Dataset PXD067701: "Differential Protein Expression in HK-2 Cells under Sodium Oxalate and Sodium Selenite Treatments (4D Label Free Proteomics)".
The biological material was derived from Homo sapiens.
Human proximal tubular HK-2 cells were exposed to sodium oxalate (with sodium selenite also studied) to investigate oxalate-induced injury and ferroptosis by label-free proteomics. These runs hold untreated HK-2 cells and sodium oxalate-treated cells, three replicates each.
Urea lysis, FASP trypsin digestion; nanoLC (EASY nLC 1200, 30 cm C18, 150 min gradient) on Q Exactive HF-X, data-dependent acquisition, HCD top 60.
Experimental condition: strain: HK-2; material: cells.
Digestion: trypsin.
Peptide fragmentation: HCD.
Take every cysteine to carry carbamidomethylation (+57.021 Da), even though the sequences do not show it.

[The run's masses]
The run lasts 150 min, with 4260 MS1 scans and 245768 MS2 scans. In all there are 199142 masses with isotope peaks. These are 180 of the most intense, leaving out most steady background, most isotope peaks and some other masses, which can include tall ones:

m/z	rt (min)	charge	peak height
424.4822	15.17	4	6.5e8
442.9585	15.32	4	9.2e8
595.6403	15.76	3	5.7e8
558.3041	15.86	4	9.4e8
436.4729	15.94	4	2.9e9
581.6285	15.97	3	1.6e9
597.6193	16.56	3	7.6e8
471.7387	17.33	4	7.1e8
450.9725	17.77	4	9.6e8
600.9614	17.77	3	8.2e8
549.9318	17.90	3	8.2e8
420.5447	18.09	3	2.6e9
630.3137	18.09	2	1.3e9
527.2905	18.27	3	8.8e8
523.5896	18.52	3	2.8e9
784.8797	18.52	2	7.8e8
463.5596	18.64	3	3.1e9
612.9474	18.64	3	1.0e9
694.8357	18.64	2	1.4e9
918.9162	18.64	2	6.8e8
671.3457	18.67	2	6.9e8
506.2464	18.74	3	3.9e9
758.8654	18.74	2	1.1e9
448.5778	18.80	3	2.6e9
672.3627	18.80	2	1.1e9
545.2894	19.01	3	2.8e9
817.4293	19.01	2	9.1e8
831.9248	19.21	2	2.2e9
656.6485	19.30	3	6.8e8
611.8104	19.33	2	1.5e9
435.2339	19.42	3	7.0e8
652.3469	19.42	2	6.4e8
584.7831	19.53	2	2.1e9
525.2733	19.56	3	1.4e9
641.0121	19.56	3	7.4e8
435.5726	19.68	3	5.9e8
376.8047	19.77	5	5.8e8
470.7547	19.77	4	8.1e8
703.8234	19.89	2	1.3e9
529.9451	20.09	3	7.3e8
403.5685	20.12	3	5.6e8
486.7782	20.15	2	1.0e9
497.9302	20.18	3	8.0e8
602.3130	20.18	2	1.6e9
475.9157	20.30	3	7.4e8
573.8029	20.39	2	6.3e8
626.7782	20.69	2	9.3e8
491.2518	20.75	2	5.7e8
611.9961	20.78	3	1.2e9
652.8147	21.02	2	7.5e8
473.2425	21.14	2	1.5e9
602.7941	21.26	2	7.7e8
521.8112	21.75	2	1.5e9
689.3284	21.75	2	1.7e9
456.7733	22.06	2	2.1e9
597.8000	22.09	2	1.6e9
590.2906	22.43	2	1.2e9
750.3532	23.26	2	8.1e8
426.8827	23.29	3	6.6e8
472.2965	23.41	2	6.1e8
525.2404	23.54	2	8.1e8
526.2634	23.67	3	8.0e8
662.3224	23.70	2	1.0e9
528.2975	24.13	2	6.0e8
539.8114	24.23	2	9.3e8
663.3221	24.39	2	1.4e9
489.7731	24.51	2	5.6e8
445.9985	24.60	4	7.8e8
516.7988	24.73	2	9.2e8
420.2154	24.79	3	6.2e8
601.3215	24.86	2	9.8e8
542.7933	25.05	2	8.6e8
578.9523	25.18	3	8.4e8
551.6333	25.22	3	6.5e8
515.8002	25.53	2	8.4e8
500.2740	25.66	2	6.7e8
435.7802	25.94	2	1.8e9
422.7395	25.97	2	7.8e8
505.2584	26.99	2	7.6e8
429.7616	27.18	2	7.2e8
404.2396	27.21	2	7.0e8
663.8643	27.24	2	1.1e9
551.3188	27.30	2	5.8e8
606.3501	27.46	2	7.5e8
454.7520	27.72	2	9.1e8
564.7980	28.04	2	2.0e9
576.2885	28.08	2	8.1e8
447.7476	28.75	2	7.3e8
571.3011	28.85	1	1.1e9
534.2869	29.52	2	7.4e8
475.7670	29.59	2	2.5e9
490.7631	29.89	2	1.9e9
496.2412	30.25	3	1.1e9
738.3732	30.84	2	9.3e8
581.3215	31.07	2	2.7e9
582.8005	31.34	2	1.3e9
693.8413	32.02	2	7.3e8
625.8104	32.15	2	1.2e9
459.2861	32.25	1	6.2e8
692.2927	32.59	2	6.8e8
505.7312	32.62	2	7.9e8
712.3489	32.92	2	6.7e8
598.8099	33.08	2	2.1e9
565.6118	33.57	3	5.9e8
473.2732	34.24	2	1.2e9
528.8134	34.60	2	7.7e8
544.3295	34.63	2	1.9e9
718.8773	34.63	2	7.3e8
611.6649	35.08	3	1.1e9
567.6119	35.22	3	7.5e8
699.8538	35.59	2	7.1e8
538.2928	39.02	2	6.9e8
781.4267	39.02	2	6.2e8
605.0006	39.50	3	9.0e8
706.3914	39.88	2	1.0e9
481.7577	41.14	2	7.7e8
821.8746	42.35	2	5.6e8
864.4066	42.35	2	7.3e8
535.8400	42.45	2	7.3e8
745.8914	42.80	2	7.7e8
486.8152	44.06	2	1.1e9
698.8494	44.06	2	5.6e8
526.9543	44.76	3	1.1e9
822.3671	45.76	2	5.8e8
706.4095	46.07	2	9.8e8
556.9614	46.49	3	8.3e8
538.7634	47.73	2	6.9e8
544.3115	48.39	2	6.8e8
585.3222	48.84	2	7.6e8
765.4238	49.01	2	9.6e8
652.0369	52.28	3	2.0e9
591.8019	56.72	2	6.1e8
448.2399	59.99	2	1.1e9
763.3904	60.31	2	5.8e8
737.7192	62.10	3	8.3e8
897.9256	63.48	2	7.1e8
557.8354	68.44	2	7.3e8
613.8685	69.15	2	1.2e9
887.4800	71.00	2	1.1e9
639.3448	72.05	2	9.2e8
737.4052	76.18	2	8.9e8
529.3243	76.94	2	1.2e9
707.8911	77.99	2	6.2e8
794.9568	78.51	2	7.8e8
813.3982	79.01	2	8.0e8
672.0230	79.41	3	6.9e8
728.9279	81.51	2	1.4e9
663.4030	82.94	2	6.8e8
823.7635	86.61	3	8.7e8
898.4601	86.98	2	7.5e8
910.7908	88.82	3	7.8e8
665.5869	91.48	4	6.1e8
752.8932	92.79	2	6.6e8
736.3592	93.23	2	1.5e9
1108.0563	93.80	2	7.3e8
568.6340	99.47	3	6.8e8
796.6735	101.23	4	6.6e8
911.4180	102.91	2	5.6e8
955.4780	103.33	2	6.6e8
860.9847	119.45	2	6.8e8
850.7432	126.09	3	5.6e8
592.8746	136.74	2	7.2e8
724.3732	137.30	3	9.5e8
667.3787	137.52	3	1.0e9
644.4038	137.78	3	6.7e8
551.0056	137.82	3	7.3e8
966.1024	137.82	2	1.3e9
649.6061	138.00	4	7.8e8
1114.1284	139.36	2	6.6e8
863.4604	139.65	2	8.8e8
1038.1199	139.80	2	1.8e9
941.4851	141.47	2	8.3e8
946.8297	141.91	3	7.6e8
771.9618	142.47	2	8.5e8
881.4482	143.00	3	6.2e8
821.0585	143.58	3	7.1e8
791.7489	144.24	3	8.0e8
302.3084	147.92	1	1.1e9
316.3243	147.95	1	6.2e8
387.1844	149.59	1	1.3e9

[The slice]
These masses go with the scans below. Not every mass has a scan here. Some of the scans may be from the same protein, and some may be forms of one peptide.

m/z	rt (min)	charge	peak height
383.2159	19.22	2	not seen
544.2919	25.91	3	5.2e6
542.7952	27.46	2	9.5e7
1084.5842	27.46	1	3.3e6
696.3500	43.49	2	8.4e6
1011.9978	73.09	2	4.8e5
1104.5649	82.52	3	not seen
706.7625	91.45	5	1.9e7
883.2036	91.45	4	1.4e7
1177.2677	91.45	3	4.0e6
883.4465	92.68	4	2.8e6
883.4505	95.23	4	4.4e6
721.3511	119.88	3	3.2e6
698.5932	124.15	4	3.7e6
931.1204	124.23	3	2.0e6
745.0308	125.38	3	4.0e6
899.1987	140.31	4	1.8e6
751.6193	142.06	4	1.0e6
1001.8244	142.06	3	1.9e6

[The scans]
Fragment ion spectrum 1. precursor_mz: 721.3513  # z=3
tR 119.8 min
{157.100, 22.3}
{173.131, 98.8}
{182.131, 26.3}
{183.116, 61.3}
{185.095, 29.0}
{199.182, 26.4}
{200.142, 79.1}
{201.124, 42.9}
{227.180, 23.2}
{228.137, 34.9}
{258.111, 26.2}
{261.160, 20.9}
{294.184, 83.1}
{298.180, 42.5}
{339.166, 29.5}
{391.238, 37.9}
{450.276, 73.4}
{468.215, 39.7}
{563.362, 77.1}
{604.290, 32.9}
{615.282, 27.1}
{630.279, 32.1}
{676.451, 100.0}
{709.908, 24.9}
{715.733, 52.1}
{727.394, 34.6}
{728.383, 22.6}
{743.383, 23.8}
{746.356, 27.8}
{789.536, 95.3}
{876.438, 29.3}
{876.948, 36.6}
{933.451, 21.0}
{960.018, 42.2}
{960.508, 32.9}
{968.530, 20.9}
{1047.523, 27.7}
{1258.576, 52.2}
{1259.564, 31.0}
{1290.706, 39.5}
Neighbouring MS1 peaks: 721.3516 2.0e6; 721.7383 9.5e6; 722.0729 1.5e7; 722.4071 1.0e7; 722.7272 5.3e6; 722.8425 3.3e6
Best hit: SIVGFFDDSFSEAHSEFLK
Est. probability: 55%
Fragment annotation: 173.13 a2+; 183.12 b2-H2O+; 201.12 b2+; 1047.52 y9+; 743.38 y6-NH3+

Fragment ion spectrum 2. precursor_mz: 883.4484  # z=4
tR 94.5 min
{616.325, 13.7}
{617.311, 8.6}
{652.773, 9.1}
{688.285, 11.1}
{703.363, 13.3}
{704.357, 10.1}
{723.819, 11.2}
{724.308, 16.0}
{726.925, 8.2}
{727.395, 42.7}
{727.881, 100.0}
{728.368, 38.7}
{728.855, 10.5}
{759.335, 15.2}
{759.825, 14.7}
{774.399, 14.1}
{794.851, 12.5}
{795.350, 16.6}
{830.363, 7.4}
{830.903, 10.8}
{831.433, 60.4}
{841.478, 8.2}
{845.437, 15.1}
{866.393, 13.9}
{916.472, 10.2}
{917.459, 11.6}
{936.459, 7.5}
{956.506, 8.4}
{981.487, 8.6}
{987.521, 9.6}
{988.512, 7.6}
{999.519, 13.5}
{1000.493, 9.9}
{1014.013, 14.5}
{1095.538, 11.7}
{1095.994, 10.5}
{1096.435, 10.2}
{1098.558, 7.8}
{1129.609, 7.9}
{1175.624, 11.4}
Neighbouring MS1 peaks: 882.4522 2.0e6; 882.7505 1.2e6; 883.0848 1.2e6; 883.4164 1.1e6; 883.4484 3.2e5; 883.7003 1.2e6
Best hit: FAHTNVESLVNEYDDN[Deamidated]GEGIILFRPSHLTNK
Est. probability: 55%
Fragment annotation: 1014.01 y18++; 1095.54 y19++; 981.49 b9-H2O+; 956.51 y17++; 841.48 y15++; 1098.56 b10+

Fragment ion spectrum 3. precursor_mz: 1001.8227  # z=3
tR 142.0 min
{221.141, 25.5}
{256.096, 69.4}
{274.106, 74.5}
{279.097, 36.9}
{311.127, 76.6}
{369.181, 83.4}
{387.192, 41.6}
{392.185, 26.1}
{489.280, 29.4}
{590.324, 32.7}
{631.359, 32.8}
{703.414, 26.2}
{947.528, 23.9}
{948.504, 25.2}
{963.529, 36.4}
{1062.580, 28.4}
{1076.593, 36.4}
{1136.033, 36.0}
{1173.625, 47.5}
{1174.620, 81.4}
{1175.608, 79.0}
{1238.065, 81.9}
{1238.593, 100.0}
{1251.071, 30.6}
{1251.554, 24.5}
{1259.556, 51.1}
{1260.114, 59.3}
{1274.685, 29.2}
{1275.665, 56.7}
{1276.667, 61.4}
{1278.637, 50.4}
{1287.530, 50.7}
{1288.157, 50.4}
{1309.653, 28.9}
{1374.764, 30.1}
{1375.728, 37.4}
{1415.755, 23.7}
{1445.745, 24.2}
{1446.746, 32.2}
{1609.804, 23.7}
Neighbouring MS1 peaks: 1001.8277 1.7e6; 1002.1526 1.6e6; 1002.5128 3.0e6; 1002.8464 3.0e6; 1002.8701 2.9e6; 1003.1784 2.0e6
Best hit: no peptide assigned

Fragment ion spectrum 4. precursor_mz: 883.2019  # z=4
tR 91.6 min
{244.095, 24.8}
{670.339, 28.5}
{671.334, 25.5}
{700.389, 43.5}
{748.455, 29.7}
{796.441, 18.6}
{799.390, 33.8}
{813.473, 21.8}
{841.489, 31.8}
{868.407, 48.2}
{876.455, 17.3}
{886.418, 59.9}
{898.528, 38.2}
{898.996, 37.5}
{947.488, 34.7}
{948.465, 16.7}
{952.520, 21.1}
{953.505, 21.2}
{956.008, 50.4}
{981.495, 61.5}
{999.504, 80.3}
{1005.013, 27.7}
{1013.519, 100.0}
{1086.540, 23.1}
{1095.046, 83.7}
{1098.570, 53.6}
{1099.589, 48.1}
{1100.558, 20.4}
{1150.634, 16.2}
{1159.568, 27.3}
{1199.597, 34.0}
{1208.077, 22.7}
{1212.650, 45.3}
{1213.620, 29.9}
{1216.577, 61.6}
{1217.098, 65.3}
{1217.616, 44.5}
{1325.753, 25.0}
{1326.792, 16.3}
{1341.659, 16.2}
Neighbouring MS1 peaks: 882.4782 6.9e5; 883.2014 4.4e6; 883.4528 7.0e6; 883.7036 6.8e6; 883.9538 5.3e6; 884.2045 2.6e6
Best hit: FAHTNVESLVNEYDDNGEGIILFRPSHLTNK
Est. probability: 90%
Fragment annotation: 1013.52 y18++; 1095.05 y19++; 999.50 b9+; 1216.58 y21++; 981.50 b9-H2O+; 886.42 b8+; 1098.57 b10+; 956.01 y17++; 868.41 b8-H2O+; 1099.59 y9+; 947.49 y17-NH3++; 799.39 b7+; 841.49 y15++; 748.46 y13++; 670.34 b6+; 1005.01 y18-NH3++; 1159.57 y20++; 671.33 b12++; 1325.75 y11+; 244.10 int. NE; 1086.54 y19-NH3++; 1208.08 y21-NH3++; 952.52 y8+; 796.44 y7+; 1341.66 b12+

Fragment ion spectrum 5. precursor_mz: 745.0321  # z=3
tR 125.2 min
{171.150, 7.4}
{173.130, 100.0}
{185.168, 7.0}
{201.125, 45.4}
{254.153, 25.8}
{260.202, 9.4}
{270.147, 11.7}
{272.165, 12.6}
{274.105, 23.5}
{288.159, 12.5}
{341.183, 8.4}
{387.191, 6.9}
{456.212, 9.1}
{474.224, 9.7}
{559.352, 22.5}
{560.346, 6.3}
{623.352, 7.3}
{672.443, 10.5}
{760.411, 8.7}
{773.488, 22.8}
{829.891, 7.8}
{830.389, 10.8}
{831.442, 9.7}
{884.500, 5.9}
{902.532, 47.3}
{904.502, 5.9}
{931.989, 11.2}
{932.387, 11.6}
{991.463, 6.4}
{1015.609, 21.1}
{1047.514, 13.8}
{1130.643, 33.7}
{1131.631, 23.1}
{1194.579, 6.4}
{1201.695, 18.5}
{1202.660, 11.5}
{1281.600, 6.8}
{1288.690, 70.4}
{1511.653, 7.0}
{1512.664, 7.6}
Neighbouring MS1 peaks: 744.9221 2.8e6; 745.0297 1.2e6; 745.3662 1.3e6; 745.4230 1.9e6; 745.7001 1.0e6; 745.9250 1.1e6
Best hit: ASIVGFFDDSFSEAHSEFLK
Est. probability: 90%
Fragment annotation: 254.15 b3-H2O+; 1047.51 y9+; 272.17 b3+; 830.39 y14++ isotope; 831.44 y7+; 260.20 y2+; 760.41 y6+; 829.89 y14++; 1512.66 y13+ isotope; 623.35 y5+; 1511.65 y13+; 1281.60 y11+; 1194.58 y10+

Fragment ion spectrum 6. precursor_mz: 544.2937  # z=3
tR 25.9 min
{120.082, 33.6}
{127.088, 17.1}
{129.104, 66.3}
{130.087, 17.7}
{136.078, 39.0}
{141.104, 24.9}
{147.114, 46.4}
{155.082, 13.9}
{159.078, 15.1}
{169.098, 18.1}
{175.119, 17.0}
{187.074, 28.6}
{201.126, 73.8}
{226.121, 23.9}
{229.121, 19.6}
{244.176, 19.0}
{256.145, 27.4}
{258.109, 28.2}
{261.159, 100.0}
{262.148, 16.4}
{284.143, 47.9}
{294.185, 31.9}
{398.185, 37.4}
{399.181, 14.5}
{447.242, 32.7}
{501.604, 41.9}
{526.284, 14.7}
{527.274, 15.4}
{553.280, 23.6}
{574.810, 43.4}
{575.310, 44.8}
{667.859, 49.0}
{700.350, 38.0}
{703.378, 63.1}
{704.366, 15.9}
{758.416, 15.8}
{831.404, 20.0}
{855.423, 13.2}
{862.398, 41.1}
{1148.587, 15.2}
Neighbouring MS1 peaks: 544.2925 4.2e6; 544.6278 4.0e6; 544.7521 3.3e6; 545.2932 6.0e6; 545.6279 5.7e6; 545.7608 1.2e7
Best hit: AGPASVPLRTEEEFK
Est. probability: 90%
Fragment annotation: 129.10 y1-H2O+; 703.38 y12++; 667.86 y11++; 147.11 y1+; 575.31 y9++ isotope; 574.81 y9++; 501.60 y13+++; 120.08 immonium F; 294.19 y2+; 226.12 b3+; 130.09 y1-NH3+; 526.28 y8++

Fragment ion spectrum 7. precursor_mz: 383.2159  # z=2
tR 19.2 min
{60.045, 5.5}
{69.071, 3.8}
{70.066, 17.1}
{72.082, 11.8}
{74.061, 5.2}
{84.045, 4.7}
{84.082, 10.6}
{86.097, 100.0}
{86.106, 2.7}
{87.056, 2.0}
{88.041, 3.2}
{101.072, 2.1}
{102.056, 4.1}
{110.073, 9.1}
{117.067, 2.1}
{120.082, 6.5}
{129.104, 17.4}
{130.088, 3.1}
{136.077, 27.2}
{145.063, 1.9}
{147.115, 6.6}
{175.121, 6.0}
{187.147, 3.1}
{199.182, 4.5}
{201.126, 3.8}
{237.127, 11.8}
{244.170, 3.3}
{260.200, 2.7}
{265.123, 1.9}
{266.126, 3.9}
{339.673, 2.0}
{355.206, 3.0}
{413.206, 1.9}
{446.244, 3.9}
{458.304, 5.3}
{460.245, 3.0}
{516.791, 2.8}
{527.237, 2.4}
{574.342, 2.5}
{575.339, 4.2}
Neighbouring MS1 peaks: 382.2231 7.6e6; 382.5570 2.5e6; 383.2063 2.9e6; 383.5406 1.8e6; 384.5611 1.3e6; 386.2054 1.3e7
Best hit: SGYPTLK
Est. probability: 20%
Other possibilities: SGYPTIK 20%
I/L variants: identical fragment masses.
Fragment annotation (best match): 86.10 immonium L/I; 136.08 immonium Y; 129.10 y1-H2O+; 70.07 immonium P; 84.08 immonium K-NH3; 147.12 y1+; 60.05 a1+; 458.30 y4+; 74.06 immonium T; 130.09 y1-NH3+; 260.20 y2+; 117.07 a2+; 145.06 b2+

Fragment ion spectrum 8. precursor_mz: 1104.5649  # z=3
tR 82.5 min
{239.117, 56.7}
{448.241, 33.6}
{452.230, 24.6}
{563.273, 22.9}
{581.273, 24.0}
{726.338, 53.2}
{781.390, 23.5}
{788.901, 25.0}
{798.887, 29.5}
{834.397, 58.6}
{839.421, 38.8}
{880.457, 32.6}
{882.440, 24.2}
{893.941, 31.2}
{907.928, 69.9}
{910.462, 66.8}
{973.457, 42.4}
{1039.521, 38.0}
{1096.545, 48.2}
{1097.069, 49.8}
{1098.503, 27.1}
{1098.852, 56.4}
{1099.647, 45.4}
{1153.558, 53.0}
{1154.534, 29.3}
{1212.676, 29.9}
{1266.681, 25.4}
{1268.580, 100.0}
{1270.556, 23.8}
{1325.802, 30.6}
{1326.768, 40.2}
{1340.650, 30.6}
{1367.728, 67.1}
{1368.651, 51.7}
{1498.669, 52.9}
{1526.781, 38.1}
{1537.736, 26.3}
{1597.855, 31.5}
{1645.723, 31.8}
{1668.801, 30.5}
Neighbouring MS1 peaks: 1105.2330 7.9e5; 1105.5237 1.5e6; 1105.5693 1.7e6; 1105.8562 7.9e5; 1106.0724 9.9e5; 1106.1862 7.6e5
Against scan 4, this peptide measures about 218.11 Da lighter. Moved by the same mass: scan 4's b6+ to 452.23 (b4+ here), b7+ to 581.27 (b5+ here), b9+ to 781.39 (b7+ here), b10+ to 880.46 (b8+ here).
Best hit: HTNVESLVNEYDDNGEGIILFRPSHLTNK
Est. probability: 60%
Fragment annotation: 239.12 b2+; 1498.67 b13-H2O+; 880.46 b8+; 1212.68 y10+; 1098.50 b20-NH3++; 452.23 b4+; 581.27 b5+; 781.39 b7+

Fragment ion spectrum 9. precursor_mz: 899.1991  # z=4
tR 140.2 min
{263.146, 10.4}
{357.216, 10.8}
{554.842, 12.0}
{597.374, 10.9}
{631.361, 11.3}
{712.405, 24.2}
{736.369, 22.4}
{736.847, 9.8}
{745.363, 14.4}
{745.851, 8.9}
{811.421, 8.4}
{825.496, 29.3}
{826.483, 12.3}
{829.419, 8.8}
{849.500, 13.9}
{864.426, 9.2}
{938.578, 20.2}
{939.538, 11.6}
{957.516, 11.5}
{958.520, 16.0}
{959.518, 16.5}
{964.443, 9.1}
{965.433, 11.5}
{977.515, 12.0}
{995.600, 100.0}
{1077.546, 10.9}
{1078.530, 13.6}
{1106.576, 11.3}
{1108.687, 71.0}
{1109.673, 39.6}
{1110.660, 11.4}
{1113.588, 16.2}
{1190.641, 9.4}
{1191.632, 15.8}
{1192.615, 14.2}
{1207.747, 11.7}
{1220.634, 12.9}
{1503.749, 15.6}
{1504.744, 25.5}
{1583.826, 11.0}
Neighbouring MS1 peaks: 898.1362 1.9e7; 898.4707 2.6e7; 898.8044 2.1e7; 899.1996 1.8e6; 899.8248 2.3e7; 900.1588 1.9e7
Best hit: no reliable match

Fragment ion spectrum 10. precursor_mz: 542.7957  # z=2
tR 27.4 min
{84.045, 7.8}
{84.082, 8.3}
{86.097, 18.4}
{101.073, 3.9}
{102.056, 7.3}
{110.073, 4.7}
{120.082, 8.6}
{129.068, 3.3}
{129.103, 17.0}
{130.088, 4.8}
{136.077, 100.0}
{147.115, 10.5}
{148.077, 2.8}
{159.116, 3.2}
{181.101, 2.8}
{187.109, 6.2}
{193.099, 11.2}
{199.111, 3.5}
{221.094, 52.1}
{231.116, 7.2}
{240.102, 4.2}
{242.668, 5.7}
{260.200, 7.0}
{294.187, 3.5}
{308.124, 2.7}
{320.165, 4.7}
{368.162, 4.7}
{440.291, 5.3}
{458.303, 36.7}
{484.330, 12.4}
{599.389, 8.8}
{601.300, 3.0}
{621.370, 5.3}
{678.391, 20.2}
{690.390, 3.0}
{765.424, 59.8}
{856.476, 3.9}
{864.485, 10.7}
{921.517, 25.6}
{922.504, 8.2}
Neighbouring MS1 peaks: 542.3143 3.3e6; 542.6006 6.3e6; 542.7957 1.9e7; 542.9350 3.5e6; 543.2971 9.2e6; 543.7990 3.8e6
Best hit: YGVSGYPTLK
Est. probability: 99%
Fragment annotation: 136.08 immonium Y; 765.42 y7+; 221.09 b2+; 458.30 y4+; 921.52 y9+; 678.39 y6+; 86.10 immonium L/I; 129.10 y1-H2O+; 193.10 a2+; 147.12 y1+; 84.08 immonium K-NH3; 260.20 y2+; 187.11 int. VS; 621.37 y5+; 440.29 y4-H2O+; 130.09 y1-NH3+; 320.17 b3+; 199.11 int. PT; 159.12 int. VS-CO; 181.10 int. PT-H2O

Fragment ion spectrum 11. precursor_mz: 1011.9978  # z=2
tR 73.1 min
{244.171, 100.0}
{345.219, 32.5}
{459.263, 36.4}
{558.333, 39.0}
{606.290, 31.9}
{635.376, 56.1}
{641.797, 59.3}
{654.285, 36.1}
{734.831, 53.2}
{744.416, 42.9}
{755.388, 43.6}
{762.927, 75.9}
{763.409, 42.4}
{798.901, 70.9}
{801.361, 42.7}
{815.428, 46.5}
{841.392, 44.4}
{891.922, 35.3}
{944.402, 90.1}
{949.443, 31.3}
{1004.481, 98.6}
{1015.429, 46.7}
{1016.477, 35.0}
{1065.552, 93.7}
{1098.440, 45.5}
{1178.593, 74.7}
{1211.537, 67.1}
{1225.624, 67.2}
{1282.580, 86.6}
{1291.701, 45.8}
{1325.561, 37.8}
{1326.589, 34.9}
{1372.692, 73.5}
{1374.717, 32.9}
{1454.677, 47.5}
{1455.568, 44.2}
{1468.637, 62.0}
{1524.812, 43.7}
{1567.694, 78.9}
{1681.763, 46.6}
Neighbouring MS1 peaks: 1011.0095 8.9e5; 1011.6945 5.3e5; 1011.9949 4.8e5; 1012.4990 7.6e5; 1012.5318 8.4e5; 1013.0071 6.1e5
Best hit: KDVLIEFYAPWCGHCK
Est. probability: 90%
Fragment annotation: 944.40 y7+; 1567.69 y12+; 1015.43 y8+; 1325.56 y10+

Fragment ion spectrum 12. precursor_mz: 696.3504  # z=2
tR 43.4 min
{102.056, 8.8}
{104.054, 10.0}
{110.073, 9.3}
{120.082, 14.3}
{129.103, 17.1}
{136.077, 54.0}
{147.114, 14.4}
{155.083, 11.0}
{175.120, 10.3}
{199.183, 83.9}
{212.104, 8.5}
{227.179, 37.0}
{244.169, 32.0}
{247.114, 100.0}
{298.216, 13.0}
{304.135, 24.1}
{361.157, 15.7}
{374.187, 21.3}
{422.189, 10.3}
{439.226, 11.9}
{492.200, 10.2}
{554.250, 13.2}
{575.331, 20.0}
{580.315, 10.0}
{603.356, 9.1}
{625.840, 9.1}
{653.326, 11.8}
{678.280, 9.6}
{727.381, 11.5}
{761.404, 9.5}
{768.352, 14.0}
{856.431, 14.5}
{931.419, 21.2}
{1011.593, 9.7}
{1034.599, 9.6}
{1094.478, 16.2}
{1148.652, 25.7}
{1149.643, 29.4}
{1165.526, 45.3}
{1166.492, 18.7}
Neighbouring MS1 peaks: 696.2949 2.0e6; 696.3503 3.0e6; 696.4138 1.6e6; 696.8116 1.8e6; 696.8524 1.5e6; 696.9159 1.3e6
Best hit: LIAYYDVDYEK
Est. probability: 99%
Fragment annotation: 199.18 a2+; 136.08 immonium Y; 1165.53 y9+; 227.18 b2+; 931.42 y7+; 129.10 y1-H2O+; 1094.48 y8+; 147.11 y1+; 768.35 y6+; 554.25 y4+; 298.22 b3+; 439.23 y3+; 653.33 y5+; 422.19 y3-NH3+; 102.06 immonium E

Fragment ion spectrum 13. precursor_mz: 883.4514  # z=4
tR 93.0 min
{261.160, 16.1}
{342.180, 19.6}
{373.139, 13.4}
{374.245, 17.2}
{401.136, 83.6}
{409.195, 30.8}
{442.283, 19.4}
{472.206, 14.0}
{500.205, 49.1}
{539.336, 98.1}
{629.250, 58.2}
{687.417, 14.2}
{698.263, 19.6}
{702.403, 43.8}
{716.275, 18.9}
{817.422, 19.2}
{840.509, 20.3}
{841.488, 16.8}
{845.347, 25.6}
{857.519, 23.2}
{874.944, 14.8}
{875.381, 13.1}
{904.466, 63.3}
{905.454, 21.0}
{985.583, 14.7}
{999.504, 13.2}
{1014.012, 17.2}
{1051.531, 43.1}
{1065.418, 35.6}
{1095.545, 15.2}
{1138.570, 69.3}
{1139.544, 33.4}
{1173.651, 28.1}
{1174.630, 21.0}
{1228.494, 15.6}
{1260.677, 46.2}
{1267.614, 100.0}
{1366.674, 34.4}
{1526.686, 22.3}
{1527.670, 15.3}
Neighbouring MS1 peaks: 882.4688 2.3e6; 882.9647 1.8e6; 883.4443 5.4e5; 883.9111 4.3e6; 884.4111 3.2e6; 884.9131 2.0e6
Best hit: FAHTNVESLVNEYDDN[Deamidated]GEGIILFRPSHLTNK
Est. probability: 25%
Fragment annotation: 1366.67 y24++; 1014.01 y18++; 841.49 y15++; 261.16 y2+; 1095.55 y19++; 999.50 b9+

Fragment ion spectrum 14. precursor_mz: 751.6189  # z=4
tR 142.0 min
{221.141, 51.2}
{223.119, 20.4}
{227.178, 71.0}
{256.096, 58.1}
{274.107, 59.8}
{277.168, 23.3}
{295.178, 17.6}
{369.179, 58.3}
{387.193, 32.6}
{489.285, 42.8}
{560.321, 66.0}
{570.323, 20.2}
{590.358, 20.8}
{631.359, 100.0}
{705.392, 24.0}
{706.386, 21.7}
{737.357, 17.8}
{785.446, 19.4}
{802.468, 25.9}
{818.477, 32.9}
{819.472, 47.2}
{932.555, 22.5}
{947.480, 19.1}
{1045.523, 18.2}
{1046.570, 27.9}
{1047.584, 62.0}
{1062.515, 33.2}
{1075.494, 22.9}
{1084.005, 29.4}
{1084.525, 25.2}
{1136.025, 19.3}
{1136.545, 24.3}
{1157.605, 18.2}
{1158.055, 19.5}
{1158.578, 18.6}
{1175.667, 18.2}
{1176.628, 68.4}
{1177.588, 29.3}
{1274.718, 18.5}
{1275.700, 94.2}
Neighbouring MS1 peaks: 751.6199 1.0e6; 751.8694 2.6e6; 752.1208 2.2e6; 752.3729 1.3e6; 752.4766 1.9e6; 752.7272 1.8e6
Best hit: unknown

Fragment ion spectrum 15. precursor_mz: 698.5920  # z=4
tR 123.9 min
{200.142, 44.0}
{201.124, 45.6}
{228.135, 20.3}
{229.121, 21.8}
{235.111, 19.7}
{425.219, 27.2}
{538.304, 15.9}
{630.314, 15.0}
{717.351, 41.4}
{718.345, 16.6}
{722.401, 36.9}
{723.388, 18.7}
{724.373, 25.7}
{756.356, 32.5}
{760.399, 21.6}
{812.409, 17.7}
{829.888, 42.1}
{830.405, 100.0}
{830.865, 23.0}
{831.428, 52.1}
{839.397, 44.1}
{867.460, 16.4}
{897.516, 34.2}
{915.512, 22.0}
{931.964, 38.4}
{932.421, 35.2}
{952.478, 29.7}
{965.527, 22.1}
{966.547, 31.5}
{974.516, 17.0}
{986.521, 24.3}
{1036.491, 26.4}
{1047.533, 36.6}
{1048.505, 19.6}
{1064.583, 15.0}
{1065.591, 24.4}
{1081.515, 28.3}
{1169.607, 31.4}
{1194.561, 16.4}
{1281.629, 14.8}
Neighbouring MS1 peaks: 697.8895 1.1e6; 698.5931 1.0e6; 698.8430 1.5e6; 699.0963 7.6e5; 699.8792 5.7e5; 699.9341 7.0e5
Compared with scan 5, the neutral mass is about 558.26 Da heavier. The peaks in common include scan 5's y6+, y7+, y9+, y10+ and y14++.
Best hit: ISDKDASIVGFFDDSFSEAHSEFLK
Est. probability: 90%
Fragment annotation: 831.43 y7+; 201.12 b2+; 829.89 y14++; 717.35 b7+; 1047.53 y9+; 1081.52 y19++; 986.52 b10+; 760.40 y6+; 812.41 b8-H2O+; 1194.56 y10+; 630.31 b6+; 1281.63 y11+

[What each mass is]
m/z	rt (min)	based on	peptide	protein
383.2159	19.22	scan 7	SGYPTLK (only a guess)	PDIA3 (or a close relative), if the peptide is right
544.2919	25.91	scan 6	AGPASVPLRTEEEFK	PDIA3
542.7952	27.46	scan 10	YGVSGYPTLK	PDIA3
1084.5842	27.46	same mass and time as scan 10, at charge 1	YGVSGYPTLK	PDIA3
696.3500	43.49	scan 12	LIAYYDVDYEK	PDIA3
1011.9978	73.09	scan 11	KDVLIEFYAPWCGHCK	PDIA3 (or a close relative)
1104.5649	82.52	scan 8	HTNVESLVNEYDDNGEGIILFRPSHLTNK (uncertain)	PDIA3, if the peptide is right
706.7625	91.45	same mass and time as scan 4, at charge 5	FAHTNVESLVNEYDDNGEGIILFRPSHLTNK	PDIA3
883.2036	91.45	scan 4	FAHTNVESLVNEYDDNGEGIILFRPSHLTNK	PDIA3
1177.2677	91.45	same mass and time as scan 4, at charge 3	FAHTNVESLVNEYDDNGEGIILFRPSHLTNK	PDIA3
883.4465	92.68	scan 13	FAHTNVESLVNEYDDN[Deamidated]GEGIILFRPSHLTNK (only a guess)	PDIA3, if the peptide is right
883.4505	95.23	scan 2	FAHTNVESLVNEYDDN[Deamidated]GEGIILFRPSHLTNK (uncertain)	PDIA3, if the peptide is right
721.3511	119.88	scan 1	SIVGFFDDSFSEAHSEFLK (uncertain)	PDIA3, if the peptide is right
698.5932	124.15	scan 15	ISDKDASIVGFFDDSFSEAHSEFLK	PDIA3
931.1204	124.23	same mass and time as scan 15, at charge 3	ISDKDASIVGFFDDSFSEAHSEFLK	PDIA3
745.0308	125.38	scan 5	ASIVGFFDDSFSEAHSEFLK	PDIA3
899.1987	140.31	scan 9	unknown	-
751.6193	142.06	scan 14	unknown	-
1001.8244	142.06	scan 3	unknown	-

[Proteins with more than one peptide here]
- Scans 4, 5, 6, 10, 11, 12 and 15: 7 peptides of Protein disulfide-isomerase A3 (PDIA3, P30101). These scans cover residues 95-104, 132-146, 149-173, 184-214, 261-271 and 395-410 of its 505 residues. 1 of the peptides could also come from a close relative. Scans 1, 2, 7, 8 and 13 may belong here too.